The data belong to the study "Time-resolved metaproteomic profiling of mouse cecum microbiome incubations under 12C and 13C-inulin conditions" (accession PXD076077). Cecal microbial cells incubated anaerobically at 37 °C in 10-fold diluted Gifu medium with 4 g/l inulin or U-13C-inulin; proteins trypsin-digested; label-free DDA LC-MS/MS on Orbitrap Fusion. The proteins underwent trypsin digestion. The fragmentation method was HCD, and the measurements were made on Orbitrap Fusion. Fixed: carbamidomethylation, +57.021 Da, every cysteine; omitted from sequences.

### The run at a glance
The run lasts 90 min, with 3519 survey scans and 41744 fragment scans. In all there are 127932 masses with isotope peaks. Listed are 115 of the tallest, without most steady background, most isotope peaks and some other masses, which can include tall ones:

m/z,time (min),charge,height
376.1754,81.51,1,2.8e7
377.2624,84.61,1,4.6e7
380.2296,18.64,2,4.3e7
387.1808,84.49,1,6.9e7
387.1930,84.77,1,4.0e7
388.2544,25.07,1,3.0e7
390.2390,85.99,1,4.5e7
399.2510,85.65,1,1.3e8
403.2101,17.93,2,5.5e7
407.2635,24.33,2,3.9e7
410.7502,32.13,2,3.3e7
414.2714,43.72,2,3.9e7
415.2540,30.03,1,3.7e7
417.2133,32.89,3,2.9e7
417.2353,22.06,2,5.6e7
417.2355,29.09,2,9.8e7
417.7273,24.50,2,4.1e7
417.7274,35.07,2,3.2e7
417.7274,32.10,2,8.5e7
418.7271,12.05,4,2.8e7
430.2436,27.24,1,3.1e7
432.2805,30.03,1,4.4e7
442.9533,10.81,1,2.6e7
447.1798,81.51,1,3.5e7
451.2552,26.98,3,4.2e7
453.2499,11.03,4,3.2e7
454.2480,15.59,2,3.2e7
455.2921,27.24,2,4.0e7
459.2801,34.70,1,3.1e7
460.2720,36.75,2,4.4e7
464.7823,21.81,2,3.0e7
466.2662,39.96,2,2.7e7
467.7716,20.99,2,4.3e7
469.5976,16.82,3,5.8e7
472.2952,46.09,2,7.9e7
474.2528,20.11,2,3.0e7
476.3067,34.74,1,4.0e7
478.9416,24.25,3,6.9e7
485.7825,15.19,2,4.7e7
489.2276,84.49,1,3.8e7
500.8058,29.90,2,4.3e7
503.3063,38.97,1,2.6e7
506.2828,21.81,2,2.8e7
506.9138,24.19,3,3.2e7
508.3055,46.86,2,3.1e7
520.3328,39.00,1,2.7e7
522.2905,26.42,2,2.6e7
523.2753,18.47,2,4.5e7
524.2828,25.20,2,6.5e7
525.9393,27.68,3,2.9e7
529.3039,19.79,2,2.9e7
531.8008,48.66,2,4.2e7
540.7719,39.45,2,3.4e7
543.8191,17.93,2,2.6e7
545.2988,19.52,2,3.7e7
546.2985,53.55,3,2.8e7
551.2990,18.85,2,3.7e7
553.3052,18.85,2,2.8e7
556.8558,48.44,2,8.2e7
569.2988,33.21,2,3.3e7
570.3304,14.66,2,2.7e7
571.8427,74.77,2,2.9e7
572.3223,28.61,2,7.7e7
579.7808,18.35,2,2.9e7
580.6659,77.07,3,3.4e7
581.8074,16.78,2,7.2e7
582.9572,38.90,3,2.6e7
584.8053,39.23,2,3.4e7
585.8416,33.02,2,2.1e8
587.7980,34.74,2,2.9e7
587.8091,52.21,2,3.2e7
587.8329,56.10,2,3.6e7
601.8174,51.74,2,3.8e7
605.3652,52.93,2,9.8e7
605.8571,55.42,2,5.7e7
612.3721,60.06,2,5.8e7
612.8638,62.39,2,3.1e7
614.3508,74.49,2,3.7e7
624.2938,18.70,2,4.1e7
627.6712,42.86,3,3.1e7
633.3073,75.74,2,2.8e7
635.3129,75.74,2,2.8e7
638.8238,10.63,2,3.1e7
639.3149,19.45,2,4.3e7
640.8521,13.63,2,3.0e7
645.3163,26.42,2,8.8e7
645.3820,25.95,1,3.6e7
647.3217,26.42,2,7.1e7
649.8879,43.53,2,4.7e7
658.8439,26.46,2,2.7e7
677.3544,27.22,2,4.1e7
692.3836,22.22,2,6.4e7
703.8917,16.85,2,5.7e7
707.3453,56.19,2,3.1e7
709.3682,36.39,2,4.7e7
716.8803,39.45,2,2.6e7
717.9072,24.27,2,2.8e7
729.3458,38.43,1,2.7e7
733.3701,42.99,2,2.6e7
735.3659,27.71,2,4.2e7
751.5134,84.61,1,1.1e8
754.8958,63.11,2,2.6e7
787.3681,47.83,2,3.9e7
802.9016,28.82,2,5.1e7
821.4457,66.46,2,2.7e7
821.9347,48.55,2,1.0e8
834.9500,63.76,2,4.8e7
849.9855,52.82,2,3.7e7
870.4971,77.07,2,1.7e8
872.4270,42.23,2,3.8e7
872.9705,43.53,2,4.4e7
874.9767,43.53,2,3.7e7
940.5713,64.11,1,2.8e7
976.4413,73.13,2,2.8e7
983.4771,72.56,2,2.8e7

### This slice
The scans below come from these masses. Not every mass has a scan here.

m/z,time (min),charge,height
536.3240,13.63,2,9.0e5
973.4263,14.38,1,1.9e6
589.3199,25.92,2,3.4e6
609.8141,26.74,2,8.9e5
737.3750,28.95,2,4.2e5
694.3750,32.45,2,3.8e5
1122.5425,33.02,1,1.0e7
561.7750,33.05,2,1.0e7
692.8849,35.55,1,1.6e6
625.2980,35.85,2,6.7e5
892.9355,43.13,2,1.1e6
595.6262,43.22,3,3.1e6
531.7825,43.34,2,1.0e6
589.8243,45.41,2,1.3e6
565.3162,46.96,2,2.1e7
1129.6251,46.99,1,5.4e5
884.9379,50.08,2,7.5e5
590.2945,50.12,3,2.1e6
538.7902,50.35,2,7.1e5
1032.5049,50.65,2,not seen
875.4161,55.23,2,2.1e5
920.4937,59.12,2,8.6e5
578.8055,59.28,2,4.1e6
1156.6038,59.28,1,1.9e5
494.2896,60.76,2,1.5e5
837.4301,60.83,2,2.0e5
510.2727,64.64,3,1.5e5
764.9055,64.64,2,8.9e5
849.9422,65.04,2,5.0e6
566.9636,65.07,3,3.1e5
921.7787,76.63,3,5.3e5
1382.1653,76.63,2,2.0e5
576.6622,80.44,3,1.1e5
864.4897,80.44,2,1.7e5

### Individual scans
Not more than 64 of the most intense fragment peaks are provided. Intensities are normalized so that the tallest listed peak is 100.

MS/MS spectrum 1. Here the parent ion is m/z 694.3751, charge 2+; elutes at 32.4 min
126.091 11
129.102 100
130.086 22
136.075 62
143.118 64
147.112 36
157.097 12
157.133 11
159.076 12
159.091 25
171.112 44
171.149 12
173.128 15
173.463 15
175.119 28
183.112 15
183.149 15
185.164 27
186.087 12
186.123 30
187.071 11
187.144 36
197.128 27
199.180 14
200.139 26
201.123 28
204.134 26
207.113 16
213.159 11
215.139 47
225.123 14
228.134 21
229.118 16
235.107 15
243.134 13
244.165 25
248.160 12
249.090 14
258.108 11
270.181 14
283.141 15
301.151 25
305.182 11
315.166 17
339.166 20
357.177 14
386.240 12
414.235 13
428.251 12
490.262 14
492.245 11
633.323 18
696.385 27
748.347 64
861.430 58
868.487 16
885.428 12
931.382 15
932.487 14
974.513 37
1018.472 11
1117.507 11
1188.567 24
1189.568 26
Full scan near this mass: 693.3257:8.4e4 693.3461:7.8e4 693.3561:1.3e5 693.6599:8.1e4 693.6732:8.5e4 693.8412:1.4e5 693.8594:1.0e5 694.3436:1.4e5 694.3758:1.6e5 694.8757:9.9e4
Sequence: VSNLLLGGEQETK [firm]
Interpreted peaks: 129.102 [y1-18], 748.347 [y7], 861.430 [y8], 974.513 [y9], 147.112 [y1], 301.151 [b3], 130.086 [y1-17], 283.141 [b3-18], 414.235 [b4], 248.160 [y2], 386.240 [a4]

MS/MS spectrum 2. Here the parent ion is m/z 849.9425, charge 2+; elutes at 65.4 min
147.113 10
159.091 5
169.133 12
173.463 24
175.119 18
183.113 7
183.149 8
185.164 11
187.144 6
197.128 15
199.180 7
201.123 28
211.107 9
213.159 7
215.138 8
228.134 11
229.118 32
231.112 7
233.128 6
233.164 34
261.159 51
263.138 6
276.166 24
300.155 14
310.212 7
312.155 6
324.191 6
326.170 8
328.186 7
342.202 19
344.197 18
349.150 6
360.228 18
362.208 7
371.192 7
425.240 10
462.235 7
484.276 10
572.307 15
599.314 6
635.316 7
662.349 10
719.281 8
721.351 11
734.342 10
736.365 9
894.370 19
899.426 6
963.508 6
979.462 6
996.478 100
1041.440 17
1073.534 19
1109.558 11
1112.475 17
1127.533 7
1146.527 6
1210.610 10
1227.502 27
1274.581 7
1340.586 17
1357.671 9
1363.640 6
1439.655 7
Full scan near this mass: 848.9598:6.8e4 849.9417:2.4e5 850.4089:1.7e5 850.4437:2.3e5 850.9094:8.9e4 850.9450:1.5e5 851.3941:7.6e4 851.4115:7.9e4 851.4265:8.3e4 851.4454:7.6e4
Sequence: EVIFTIPYTGCGTIK [firm]
Interpreted peaks: 996.478 [y9], 229.118 [b2], 201.123 [a2], 342.202 [b3], 360.228 [internal-VIF], 344.197 [internal-IFT-18], 572.307 [b5-18], 1109.558 [y10], 1210.610 [y11], 147.113 [y1], 736.365 [y7], 211.107 [b2-18], 1357.671 [y12], 362.208 [internal-IFT], 635.316 [y6], 324.191 [b3-18], 899.426 [y8], 963.508 [b8]

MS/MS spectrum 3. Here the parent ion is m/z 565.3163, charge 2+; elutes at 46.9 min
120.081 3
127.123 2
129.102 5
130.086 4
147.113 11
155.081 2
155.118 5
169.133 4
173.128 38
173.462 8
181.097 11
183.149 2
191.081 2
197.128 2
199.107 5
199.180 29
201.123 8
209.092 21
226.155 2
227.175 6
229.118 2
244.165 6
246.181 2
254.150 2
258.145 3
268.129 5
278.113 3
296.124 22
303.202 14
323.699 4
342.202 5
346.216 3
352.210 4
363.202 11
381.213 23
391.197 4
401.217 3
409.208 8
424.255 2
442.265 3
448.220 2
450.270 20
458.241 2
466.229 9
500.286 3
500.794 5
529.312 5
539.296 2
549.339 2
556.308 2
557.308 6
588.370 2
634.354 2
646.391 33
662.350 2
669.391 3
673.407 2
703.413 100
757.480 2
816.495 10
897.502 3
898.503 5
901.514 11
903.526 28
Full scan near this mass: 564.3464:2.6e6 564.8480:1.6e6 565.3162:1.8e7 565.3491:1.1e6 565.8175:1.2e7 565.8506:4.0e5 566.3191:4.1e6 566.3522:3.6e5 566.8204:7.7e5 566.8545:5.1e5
Sequence: EPSLGPVFGVK [firm]
Interpreted peaks: 703.413 [y7], 173.128 [internal-SL-28], 646.391 [y6], 903.526 [y9], 296.124 [b3-18], 209.092 [b2-18], 450.270 [y4], 303.202 [y3], 147.113 [y1], 816.495 [y8], 466.229 [b5-18], 201.123 [internal-SL], 409.208 [b4-18], 199.107 [a2], 500.794 [y10(2+)], 129.102 [y1-18], 169.133 [internal-PV-28], 130.086 [y1-17], 323.699 [y6(2+)], 352.210 [y7(2+)], 401.217 [internal-GPVF], 120.081 [imm F], 258.145 [internal-SLG], 500.286 [internal-PVFGV], 246.181 [y2], 662.350 [b7-18], 254.150 [internal-GPV], 556.308 [precursor-18(2+)], 549.339 [y5], 155.081 [internal-GP], 197.128 [internal-PV]

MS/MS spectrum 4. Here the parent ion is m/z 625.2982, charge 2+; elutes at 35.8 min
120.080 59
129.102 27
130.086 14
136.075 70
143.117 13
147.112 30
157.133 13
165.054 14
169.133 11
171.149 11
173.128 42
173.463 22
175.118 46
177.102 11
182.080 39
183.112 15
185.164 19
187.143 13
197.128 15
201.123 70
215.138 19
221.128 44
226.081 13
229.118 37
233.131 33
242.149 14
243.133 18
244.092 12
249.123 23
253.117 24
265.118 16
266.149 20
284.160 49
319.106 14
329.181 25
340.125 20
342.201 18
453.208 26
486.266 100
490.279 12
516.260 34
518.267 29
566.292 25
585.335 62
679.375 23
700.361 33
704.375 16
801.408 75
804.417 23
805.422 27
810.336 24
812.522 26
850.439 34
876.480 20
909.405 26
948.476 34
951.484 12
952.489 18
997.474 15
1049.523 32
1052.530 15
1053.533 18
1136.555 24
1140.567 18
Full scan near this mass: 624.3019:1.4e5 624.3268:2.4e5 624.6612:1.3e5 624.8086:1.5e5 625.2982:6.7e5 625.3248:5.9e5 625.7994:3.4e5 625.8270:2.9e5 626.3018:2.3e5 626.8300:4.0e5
Sequence: SDHILIGGGM[+15.9949]AY [good]
Interpreted peaks: 136.075 [imm Y], 182.080 [y1], 850.439 [b9], 453.208 [b4], 566.292 [b5], 253.117 [y2], 679.375 [b6], 340.125 [b3], 997.474 [b10]

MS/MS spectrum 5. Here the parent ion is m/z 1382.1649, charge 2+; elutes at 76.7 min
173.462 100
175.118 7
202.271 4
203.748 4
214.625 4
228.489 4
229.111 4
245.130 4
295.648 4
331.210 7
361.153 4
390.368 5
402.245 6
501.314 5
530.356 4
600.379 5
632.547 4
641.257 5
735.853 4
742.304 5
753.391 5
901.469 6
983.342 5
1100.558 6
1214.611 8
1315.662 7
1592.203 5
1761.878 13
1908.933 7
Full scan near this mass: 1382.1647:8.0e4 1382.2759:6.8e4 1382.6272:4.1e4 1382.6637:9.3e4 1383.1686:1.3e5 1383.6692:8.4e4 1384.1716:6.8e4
Sequence: DPATGENGLFGEFLTNAQGEDVVAGVR [good]
Interpreted peaks: 1761.878 [y17], 1214.611 [y12], 1315.662 [y13], 175.118 [y1], 1908.933 [y18], 331.210 [y3], 901.469 [y9], 402.245 [y4], 1100.558 [y11], 742.304 [b8], 600.379 [y6], 501.314 [y5]

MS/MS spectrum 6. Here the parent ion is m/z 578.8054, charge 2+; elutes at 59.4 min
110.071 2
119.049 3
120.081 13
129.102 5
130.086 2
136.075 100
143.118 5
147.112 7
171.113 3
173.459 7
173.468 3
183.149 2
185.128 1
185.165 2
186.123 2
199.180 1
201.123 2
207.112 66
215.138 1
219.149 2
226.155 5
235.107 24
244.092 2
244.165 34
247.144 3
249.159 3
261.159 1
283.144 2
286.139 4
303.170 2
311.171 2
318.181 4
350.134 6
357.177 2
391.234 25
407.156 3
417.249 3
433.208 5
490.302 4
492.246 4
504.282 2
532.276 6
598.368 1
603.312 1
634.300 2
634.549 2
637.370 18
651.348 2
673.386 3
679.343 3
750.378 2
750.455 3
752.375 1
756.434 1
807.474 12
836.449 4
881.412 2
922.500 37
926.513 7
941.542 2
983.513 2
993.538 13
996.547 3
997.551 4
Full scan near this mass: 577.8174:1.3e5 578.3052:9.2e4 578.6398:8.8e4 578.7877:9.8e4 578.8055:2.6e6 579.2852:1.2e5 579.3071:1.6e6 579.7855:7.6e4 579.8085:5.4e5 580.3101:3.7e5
Sequence: YADGIFVFPK [firm]
Interpreted peaks: 136.075 [imm Y], 207.112 [a2], 922.500 [y8], 244.165 [y2], 391.234 [y3], 235.107 [b2], 637.370 [y5], 993.538 [y9], 120.081 [imm F], 807.474 [y7], 147.112 [y1], 350.134 [b3], 433.208 [internal-DGIF], 143.118 [internal-GI-28], 226.155 [y2-18], 129.102 [y1-18], 318.181 [internal-GIF], 490.302 [y4], 286.139 [internal-DGI], 417.249 [internal-GIFV], 407.156 [b4], 171.113 [internal-GI], 750.455 [y6], 247.144 [internal-FV], 130.086 [y1-17], 219.149 [internal-FV-28], 357.177 [internal-ADGI], 244.092 [internal-ADG], 261.159 [internal-IF]

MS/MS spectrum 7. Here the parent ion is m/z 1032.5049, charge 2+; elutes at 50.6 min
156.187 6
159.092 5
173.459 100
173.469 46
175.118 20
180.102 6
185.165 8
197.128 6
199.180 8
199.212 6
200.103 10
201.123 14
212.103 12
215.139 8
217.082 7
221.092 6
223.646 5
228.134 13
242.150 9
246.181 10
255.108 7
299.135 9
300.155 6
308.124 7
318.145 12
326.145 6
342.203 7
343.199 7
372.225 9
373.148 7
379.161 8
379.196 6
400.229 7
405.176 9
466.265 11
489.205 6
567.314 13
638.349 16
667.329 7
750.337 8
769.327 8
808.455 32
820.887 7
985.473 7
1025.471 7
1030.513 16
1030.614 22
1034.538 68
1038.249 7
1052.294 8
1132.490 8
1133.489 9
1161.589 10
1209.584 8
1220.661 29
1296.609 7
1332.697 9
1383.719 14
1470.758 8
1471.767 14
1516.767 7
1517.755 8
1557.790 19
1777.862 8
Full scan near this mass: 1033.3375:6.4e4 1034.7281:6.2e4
Sequence: GAASGYSSYGNQIGLATGYVK [firm]
Interpreted peaks: 808.455 [y8], 1220.661 [y12], 1557.790 [y15], 638.349 [y6], 1471.767 [y14+i], 1383.719 [y13], 567.314 [y5], 466.265 [y4], 200.103 [b3], 246.181 [y2], 242.150 [internal-GLA], 379.161 [internal-ASGY], 1470.758 [y14], 1777.862 [y17], 308.124 [internal-SGY], 343.199 [internal-GLAT], 326.145 [b5-18], 489.205 [b6-18]

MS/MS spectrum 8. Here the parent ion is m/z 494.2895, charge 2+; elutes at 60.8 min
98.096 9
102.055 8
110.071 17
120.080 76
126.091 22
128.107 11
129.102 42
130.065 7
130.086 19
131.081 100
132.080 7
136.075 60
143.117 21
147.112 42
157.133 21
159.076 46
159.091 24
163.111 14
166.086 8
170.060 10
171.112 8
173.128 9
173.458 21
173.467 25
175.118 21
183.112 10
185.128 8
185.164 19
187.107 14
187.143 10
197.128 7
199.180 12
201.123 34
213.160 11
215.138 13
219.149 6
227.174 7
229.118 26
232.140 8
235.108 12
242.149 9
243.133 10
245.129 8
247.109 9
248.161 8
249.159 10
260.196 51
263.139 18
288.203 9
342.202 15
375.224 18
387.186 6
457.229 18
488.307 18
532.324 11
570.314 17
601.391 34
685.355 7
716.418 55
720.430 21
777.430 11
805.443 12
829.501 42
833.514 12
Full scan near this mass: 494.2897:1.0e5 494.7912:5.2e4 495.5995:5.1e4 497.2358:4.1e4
Sequence: SALDLLDIK [firm]
Interpreted peaks: 131.081 [a2], 716.418 [y6], 260.196 [y2], 159.076 [b2], 829.501 [y7], 147.112 [y1], 129.102 [y1-18], 601.391 [y5], 130.086 [y1-17], 488.307 [y4], 457.229 [internal-DLLD], 375.224 [y3], 342.202 [internal-LDL], 387.186 [b4]

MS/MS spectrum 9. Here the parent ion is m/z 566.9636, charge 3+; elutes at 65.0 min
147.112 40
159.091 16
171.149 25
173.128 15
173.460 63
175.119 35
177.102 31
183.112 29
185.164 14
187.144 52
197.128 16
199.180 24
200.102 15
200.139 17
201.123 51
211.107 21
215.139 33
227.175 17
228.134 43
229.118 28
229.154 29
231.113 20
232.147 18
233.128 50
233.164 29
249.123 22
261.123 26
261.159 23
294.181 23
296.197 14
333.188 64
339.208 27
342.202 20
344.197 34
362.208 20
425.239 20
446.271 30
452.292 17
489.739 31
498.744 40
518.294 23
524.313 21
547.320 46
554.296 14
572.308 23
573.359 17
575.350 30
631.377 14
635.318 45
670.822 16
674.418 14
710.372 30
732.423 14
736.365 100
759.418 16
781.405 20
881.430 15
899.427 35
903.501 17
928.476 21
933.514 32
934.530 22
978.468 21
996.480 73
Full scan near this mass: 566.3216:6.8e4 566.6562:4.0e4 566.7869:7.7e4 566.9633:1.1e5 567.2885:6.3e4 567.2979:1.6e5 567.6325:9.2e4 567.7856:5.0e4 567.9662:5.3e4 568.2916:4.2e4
Same neutral mass as scan 2, in a different charge state and at about the same time. Recurring here: scan 2's b2, b3, y1, y6, y7, y8 and y9.
Sequence: EVIFTIPYTGCGTIK [firm]
Interpreted peaks: 736.365 [y7], 996.480 [y9], 201.123 [a2], 635.318 [y6], 147.112 [y1], 498.744 [y9(2+)], 899.427 [y8], 344.197 [internal-IFT-18], 489.739 [y9-18(2+)], 229.118 [b2], 572.308 [b5-18], 211.107 [b2-18], 978.468 [y9-18], 362.208 [internal-IFT], 342.202 [b3]

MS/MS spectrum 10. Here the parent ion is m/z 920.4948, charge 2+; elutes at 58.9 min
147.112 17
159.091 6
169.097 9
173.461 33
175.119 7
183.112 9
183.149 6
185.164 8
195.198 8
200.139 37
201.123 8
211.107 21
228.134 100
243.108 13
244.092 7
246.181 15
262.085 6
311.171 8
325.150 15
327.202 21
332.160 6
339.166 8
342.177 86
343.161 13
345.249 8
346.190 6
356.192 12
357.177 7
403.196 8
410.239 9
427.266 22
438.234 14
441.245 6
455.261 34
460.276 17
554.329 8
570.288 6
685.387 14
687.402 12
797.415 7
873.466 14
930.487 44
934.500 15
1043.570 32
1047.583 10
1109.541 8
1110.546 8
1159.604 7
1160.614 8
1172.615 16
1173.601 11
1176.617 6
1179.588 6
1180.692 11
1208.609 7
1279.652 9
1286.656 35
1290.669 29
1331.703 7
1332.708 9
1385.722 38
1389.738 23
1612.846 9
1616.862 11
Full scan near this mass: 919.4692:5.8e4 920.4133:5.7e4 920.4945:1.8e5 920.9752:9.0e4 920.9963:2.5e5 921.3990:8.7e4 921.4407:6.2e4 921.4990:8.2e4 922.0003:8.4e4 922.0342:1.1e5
Sequence: VQNIVNELGGENIDVVK [firm]
Interpreted peaks: 228.134 [b2], 342.177 [b3], 930.487 [y9], 1385.722 [y13], 200.139 [a2], 1286.656 [y12], 455.261 [b4], 1043.570 [y10], 427.266 [a4], 327.202 [internal-NIV], 211.107 [b2-17], 147.112 [y1], 460.276 [y4], 1172.615 [y11], 325.150 [b3-17], 246.181 [y2], 873.466 [y8], 438.234 [b4-17], 343.161 [internal-VNE], 243.108 [internal-QN], 356.192 [internal-QNI], 687.402 [y6], 1612.846 [y15], 345.249 [y3], 339.166 [internal-NEL-18], 554.329 [b5], 244.092 [internal-NE], 357.177 [internal-NEL], 797.415 [b7], 441.245 [internal-NIVN]

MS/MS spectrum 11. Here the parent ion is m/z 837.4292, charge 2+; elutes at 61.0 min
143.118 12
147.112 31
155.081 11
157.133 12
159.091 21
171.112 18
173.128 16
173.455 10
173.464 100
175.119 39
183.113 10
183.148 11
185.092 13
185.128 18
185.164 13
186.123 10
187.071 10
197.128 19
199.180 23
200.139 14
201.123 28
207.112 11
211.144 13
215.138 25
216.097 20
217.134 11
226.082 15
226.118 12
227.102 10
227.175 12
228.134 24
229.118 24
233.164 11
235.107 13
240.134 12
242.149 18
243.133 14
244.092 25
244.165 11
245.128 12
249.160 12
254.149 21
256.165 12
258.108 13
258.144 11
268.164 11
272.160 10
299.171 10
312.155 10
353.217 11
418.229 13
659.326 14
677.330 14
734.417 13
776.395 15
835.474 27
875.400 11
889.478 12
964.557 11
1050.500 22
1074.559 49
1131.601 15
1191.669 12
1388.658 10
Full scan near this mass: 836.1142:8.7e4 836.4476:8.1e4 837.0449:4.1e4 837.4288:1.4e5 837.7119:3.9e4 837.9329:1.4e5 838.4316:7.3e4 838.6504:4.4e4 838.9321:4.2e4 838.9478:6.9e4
Sequence: LGIPSVMVTDGPCGLR isolated at M+2 [tentative]
Interpreted peaks: 175.119 [y1], 171.112 [b2], 659.326 [y6], 143.118 [a2], 875.400 [y8], 1388.658 [y13]

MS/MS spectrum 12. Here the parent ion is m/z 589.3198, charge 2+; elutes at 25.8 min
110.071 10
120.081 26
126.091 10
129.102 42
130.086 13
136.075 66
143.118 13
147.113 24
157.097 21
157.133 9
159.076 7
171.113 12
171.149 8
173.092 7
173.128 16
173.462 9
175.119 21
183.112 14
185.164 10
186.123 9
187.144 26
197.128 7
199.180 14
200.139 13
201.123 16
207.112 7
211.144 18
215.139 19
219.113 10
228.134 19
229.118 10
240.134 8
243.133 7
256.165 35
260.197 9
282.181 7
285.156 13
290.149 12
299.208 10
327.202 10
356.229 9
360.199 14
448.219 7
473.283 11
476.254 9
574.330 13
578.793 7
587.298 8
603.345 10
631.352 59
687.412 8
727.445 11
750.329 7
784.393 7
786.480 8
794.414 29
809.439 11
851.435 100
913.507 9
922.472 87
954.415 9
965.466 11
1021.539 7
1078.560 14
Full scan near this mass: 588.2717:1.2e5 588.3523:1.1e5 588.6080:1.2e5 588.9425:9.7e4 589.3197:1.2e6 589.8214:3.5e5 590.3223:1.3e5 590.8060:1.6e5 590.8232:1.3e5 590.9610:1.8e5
Sequence: VGVAGYGTIGQR [firm]
Interpreted peaks: 851.435 [y8], 922.472 [y9], 136.075 [imm Y], 631.352 [y6], 129.102 [a2], 256.165 [b3], 794.414 [y7], 187.144 [internal-TI-28], 175.119 [y1], 157.097 [b2], 228.134 [internal-GVA], 215.139 [internal-TI], 1078.560 [y11], 360.199 [y3], 574.330 [y5], 143.118 [internal-VA-28], 285.156 [internal-GVAG], 171.113 [internal-VA], 473.283 [y4], 327.202 [b4], 299.208 [a4], 1021.539 [y10], 197.128 [internal-TI-18], 159.076 [internal-GT]

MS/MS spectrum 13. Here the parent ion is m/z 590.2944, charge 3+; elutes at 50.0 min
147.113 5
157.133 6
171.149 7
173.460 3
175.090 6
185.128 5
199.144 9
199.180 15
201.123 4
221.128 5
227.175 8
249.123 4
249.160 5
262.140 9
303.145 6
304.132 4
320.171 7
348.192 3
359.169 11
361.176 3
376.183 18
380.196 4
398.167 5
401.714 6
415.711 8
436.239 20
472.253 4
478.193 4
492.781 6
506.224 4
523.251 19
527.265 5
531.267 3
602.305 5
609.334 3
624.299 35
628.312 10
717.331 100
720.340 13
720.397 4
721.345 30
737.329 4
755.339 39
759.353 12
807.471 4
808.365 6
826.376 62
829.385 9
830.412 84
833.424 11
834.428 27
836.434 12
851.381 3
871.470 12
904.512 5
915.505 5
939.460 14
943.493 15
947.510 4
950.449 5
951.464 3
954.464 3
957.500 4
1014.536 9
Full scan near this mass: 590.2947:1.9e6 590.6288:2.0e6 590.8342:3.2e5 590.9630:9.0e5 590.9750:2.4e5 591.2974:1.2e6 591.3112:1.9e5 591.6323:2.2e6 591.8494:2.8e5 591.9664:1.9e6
Sequence: YRPNADIIAMTFNDK [firm]
Interpreted peaks: 717.331 [b6], 830.412 [b7], 826.376 [y7], 755.339 [y6], 624.299 [y5], 523.251 [y4], 376.183 [y3], 943.493 [b8], 199.180 [internal-II-28], 939.460 [y8], 359.169 [b6(2+)], 1014.536 [b9], 262.140 [y2], 415.711 [b7(2+)], 227.175 [internal-II], 320.171 [b2], 303.145 [b2-17], 157.133 [internal-IA-28], 808.365 [y7-18], 221.128 [internal-TF-28], 147.113 [y1], 185.128 [internal-IA], 398.167 [internal-PNAD], 915.505 [a8], 602.305 [b5], 737.329 [y6-18], 478.193 [internal-TFND], 472.253 [b8(2+)], 249.123 [internal-TF], 506.224 [y4-17], 304.132 [internal-AMT], 531.267 [b4]

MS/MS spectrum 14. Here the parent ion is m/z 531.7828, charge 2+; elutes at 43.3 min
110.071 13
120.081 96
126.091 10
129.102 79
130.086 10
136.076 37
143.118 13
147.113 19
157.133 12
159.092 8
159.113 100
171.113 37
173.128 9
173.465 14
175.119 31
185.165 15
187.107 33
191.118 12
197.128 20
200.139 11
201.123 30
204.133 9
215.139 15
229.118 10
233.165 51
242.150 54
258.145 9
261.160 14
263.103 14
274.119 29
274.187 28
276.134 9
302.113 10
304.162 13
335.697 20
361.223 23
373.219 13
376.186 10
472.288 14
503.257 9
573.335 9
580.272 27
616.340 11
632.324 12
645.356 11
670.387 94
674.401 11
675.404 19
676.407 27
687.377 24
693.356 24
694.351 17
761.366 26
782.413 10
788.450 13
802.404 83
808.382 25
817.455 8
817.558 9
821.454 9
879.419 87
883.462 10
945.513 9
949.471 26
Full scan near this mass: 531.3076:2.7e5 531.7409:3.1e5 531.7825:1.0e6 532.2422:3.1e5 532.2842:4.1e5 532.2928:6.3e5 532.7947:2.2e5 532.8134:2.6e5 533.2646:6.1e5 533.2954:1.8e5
Sequence: IFDALNDVR [firm]
Interpreted peaks: 120.081 [imm F], 802.404 [y7], 233.165 [a2], 175.119 [y1], 274.187 [y2], 949.471 [y8], 687.377 [y6], 261.160 [b2], 616.340 [y5], 376.186 [b3], 503.257 [y4]

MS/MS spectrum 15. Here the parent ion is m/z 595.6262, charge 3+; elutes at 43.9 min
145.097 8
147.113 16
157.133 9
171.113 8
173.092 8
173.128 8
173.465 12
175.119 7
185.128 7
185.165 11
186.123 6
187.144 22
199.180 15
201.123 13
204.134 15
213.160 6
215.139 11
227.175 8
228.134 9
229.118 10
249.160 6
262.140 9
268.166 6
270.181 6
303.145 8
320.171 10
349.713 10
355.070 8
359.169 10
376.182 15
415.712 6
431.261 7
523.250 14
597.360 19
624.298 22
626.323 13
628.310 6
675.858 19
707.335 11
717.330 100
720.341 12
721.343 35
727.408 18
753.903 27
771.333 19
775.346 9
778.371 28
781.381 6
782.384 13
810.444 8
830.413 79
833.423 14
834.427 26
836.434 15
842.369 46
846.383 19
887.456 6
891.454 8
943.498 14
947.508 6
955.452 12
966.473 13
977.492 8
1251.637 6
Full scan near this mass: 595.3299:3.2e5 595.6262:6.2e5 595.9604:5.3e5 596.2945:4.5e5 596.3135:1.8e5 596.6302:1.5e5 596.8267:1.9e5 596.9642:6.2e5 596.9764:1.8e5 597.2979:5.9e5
Compared with scan 13, this peptide measures about 16.00 Da heavier. The peaks in common include that scan's b7, b7(2+), b8, y1, y2, y3, y4 and y5. Shifted by that mass: scan 13's y6 to 771.333, y7 to 842.369, y8 to 955.452.
Sequence: YRPNADIIAM[+15.9949]TFNDK [firm]
Interpreted peaks: 717.330 [b6], 830.413 [b7], 842.369 [y7], 778.371 [y7-64], 624.298 [y5], 771.333 [y6], 147.113 [y1], 376.182 [y3], 523.250 [y4], 943.498 [b8], 955.452 [y8], 707.335 [y6-64], 320.171 [b2], 359.169 [b6(2+)], 262.140 [y2], 891.454 [y8-64], 303.145 [b2-17], 415.712 [b7(2+)]

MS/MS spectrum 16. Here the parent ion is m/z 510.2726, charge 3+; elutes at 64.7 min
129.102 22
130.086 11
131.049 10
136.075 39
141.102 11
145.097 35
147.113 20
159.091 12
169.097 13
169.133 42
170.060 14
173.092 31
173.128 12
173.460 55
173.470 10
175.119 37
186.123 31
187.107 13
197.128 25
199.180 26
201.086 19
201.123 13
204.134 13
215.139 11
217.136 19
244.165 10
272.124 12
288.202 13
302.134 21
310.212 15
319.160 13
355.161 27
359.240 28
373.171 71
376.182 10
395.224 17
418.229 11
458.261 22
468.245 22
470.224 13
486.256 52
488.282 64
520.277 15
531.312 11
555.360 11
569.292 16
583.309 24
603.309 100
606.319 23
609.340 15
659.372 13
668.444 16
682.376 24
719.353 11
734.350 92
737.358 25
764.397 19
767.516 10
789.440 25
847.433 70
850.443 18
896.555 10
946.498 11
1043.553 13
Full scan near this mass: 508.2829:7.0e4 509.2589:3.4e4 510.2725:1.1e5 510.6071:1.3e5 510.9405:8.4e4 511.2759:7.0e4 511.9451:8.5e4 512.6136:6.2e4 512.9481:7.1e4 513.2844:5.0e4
Sequence: TAEAIPVLMDEAIR [firm]
Interpreted peaks: 603.309 [y5], 734.350 [y6], 373.171 [b4], 847.433 [y7], 488.282 [y4], 486.256 [b5], 169.133 [internal-PV-28], 175.119 [y1], 145.097 [a2], 173.092 [b2], 359.240 [y3], 355.161 [b4-18], 197.128 [internal-PV], 682.376 [b7], 583.309 [b6], 468.245 [b5-18], 458.261 [a5], 302.134 [b3], 201.086 [internal-AE], 310.212 [internal-IPV], 1043.553 [y9], 288.202 [y2], 272.124 [internal-AEA], 946.498 [y8]

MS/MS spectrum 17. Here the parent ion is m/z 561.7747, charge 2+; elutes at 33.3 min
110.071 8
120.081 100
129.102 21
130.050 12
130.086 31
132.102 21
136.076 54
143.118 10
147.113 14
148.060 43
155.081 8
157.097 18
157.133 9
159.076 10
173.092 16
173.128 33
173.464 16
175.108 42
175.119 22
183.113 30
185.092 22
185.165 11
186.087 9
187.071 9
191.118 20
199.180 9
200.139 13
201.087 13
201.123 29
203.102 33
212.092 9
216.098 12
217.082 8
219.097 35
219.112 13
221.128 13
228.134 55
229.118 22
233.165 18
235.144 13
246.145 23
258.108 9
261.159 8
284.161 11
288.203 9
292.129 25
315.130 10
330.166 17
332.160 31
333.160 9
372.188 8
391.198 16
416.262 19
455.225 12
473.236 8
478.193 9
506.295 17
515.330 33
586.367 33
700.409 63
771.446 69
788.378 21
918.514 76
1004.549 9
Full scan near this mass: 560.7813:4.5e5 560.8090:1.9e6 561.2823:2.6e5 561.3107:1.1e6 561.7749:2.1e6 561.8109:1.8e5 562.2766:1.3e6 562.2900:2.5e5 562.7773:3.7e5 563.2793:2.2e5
Sequence: GAVYQGEATNL [good]
Interpreted peaks: 228.134 [b3], 136.076 [imm Y], 246.145 [y2], 229.118 [y2-17], 132.102 [y1], 330.166 [y3-17], 391.198 [b4], 200.139 [a3]

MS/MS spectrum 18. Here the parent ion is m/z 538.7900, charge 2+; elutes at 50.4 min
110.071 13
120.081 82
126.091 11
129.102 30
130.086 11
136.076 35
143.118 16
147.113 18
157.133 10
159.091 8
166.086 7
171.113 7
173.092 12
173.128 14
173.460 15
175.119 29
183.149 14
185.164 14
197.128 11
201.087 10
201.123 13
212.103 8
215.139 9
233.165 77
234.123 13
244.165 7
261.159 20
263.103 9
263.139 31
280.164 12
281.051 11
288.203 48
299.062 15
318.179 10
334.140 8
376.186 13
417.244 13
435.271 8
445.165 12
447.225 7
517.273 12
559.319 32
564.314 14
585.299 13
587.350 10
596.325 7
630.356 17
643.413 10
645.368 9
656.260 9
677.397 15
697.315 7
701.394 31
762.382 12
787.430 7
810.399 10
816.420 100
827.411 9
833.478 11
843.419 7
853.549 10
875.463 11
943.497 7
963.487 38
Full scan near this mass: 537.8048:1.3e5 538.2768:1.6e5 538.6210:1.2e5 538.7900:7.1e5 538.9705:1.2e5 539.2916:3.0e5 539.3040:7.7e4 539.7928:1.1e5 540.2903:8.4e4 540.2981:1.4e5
Against scan 14, the neutral mass is about 14.01 Da heavier. Shared peaks include that scan's b2, b3 and y1. Shifted by that mass: that scan's y4 to 517.273, y5 to 630.356, y6 to 701.394, y7 to 816.420, y8 to 963.487.
Sequence: IFDALND[+14.0157]VR [fair]; alternatively IFDALNDVR[+14.0157] [speculative]
The site of the modification is ambiguous.
Interpreted peaks for the leading candidate: 816.420 [y7], 120.081 [imm F], 233.165 [a2], 963.487 [y8], 701.394 [y6], 175.119 [y1], 261.159 [b2], 630.356 [y5], 376.186 [b3], 517.273 [y4], 334.140 [internal-FDA], 447.225 [b4]

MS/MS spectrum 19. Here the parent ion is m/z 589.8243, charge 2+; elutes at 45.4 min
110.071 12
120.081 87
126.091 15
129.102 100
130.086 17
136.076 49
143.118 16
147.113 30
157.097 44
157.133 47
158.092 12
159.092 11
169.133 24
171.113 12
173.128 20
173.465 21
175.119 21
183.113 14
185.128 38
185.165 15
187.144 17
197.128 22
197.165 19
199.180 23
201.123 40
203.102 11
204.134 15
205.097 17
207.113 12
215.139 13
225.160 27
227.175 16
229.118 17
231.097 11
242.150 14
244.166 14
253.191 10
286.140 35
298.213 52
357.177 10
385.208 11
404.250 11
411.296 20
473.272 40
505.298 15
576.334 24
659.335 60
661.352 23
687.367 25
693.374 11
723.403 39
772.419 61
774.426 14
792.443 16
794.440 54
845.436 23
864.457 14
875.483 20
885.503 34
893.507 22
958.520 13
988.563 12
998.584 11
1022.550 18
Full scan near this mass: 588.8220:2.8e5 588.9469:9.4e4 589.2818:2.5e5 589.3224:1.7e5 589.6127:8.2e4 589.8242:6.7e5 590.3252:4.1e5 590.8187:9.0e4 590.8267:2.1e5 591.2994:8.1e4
Sequence: GVEVAFATSLGK [firm]
Interpreted peaks: 129.102 [a2], 120.081 [imm F], 794.440 [y8], 157.097 [b2], 723.403 [y7], 286.140 [b3], 147.113 [y1], 576.334 [y6], 893.507 [y9], 1022.550 [y10], 130.086 [y1-17], 204.134 [y2], 505.298 [y5], 404.250 [y4], 385.208 [b4]

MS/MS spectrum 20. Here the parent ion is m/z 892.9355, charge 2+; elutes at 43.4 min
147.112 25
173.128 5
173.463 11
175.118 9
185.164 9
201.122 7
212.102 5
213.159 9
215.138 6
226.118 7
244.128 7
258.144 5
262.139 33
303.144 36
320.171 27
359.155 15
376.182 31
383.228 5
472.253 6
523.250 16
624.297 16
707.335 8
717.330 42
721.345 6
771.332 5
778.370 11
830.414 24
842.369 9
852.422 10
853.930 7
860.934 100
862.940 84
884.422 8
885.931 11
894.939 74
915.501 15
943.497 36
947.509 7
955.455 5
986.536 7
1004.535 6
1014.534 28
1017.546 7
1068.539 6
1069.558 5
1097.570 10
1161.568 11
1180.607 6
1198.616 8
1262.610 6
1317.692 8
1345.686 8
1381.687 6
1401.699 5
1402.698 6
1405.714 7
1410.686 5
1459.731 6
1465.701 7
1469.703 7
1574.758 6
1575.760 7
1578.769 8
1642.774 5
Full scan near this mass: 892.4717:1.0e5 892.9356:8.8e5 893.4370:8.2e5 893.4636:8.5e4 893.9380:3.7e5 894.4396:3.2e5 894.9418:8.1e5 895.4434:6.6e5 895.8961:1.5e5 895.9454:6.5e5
The same neutral mass as scan 15, at another charge. Recurring here: scan 15's y1, y2, y3, y4, y5, y6, y7 and y8.
Sequence: YRPNADIIAM[+15.9949]TFNDK [firm]
Interpreted peaks: 860.934 [precursor-64(2+)], 717.330 [b6], 303.144 [b2-17], 943.497 [b8], 262.139 [y2], 376.182 [y3], 1014.534 [b9], 320.171 [b2], 147.112 [y1], 830.414 [b7], 523.250 [y4], 624.297 [y5], 915.501 [a8], 359.155 [y3-17], 1161.568 [b10], 778.370 [y7-64], 1097.570 [b10-64], 842.369 [y7], 707.335 [y6-64], 884.422 [precursor-17(2+)], 1345.686 [b12-64], 1198.616 [b11-64], 1575.760 [b14-64+i], 986.536 [a9], 1465.701 [y13], 244.128 [y2-18], 1004.535 [y9-64], 1459.731 [b13-64], 1262.610 [b11], 1574.758 [b14-64], 472.253 [b8(2+)], 1402.698 [y13-64+i], 1068.539 [y9], 1401.699 [y13-64], 771.332 [y6], 955.455 [y8], 212.102 [internal-PN]

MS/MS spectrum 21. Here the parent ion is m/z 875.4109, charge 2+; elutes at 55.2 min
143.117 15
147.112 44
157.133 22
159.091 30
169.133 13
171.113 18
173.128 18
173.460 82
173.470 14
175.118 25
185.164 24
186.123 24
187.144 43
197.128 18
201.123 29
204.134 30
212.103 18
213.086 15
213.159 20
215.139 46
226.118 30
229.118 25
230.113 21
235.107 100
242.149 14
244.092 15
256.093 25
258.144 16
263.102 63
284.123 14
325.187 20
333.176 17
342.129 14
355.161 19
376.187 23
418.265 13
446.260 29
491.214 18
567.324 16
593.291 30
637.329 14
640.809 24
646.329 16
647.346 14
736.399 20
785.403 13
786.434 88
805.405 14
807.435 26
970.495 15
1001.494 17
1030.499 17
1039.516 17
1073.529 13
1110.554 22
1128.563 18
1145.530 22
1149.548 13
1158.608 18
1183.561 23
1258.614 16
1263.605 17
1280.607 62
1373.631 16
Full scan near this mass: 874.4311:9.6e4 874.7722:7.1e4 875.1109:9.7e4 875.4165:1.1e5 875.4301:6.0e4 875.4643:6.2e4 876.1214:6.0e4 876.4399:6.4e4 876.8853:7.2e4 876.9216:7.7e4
Sequence: DFLDLDEDPKDLGEK isolated at M+1 [good]
Interpreted peaks: 235.107 [a2], 786.434 [y7], 263.102 [b2], 147.112 [y1], 446.260 [y4], 376.187 [b3], 1145.530 [y10], 491.214 [b4], 333.176 [y3], 1030.499 [y9], 258.144 [y2-18], 1373.631 [y12], 1258.614 [y11], 342.129 [internal-EDP]

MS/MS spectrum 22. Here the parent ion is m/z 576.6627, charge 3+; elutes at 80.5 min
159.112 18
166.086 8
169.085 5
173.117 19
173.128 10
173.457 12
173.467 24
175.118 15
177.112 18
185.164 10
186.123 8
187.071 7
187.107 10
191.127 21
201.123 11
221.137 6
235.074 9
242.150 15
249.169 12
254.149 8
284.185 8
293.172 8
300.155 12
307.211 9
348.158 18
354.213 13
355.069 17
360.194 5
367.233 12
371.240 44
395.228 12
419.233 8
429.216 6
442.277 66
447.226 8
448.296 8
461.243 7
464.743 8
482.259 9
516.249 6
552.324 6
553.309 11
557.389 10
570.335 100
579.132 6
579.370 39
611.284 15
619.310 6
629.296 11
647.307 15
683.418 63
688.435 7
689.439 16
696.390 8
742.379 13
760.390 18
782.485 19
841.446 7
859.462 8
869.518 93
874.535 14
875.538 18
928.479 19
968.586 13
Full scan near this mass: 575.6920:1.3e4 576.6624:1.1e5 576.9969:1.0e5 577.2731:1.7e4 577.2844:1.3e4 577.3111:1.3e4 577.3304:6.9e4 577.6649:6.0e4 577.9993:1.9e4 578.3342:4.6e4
Sequence: EGLLSM[+15.9949]LVSVLQAPVR [firm]
Interpreted peaks: 570.335 [y5], 869.518 [y8], 442.277 [y4], 683.418 [y6], 371.240 [y3], 782.485 [y7], 928.479 [b9-18], 159.112 [internal-VS-28], 760.390 [b7], 348.158 [internal-LSM[+15.9949]], 175.118 [y1], 242.150 [internal-LQ], 647.307 [b6], 742.379 [b7-18], 968.586 [y9], 354.213 [y3-17], 300.155 [b3], 395.228 [b4-18], 201.123 [internal-LS], 553.309 [y5-17], 629.296 [b6-18], 187.107 [internal-VS], 173.128 [internal-LS-28], 235.074 [internal-SM[+15.9949]], 482.259 [b5-18], 447.226 [internal-SM[+15.9949]LV], 859.462 [b8], 186.123 [y3(2+)], 696.390 [b7-64], 841.446 [b8-18], 461.243 [internal-LLSM[+15.9949]], 187.071 [b2], 619.310 [a6], 360.194 [internal-M[+15.9949]LV]

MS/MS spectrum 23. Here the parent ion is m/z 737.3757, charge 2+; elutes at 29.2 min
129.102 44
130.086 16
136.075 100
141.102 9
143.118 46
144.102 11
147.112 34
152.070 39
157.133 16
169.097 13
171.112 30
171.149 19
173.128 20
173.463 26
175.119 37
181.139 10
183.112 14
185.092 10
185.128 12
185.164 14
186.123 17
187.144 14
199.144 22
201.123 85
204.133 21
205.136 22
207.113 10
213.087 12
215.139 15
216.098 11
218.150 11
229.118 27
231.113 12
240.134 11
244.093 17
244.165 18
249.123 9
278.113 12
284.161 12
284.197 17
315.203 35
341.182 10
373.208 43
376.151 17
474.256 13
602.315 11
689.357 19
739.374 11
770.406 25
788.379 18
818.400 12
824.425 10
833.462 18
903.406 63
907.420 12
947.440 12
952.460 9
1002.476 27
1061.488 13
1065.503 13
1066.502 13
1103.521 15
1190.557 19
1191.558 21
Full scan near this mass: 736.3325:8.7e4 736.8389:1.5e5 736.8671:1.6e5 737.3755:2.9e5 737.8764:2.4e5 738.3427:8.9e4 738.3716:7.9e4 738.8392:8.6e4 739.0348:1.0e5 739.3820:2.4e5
Sequence: GILSTVN[+0.9840]GEQTPEK [firm]
Interpreted peaks: 903.406 [y8], 143.118 [a2], 129.102 [y1-18], 373.208 [y3], 147.112 [y1], 171.112 [b2], 1002.476 [y9], 1191.558 [y11+i], 1190.557 [y11], 788.379 [y7], 284.197 [b3], 130.086 [y1-17], 1103.521 [y10], 474.256 [y4], 602.315 [y5]

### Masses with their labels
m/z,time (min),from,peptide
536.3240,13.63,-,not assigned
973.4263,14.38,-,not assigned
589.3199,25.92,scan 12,VGVAGYGTIGQR
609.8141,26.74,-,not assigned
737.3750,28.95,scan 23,GILSTVN[+0.9840]GEQTPEK
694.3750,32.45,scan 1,VSNLLLGGEQETK
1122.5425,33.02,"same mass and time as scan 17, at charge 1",GAVYQGEATNL
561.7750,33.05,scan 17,GAVYQGEATNL
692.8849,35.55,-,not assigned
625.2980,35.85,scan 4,SDHILIGGGM[+15.9949]AY
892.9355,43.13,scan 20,YRPNADIIAM[+15.9949]TFNDK
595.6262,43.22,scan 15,YRPNADIIAM[+15.9949]TFNDK
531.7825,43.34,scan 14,IFDALNDVR
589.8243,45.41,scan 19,GVEVAFATSLGK
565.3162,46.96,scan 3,EPSLGPVFGVK
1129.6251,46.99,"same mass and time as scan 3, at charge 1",EPSLGPVFGVK
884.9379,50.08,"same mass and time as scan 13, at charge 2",YRPNADIIAMTFNDK
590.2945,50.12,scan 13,YRPNADIIAMTFNDK
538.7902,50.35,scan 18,IFDALND[+14.0157]VR (uncertain)
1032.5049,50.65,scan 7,GAASGYSSYGNQIGLATGYVK
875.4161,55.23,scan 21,DFLDLDEDPKDLGEK isolated at M+1
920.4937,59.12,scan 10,VQNIVNELGGENIDVVK
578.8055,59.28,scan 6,YADGIFVFPK
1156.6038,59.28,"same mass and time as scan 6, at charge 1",YADGIFVFPK
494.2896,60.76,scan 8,SALDLLDIK
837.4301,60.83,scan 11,LGIPSVMVTDGPCGLR isolated at M+2 (uncertain)
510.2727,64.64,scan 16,TAEAIPVLMDEAIR
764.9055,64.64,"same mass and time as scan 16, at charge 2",TAEAIPVLMDEAIR
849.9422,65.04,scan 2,EVIFTIPYTGCGTIK
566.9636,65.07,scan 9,EVIFTIPYTGCGTIK
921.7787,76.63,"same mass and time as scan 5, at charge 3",DPATGENGLFGEFLTNAQGEDVVAGVR
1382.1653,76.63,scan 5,DPATGENGLFGEFLTNAQGEDVVAGVR
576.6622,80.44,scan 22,EGLLSM[+15.9949]LVSVLQAPVR
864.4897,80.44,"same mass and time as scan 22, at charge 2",EGLLSM[+15.9949]LVSVLQAPVR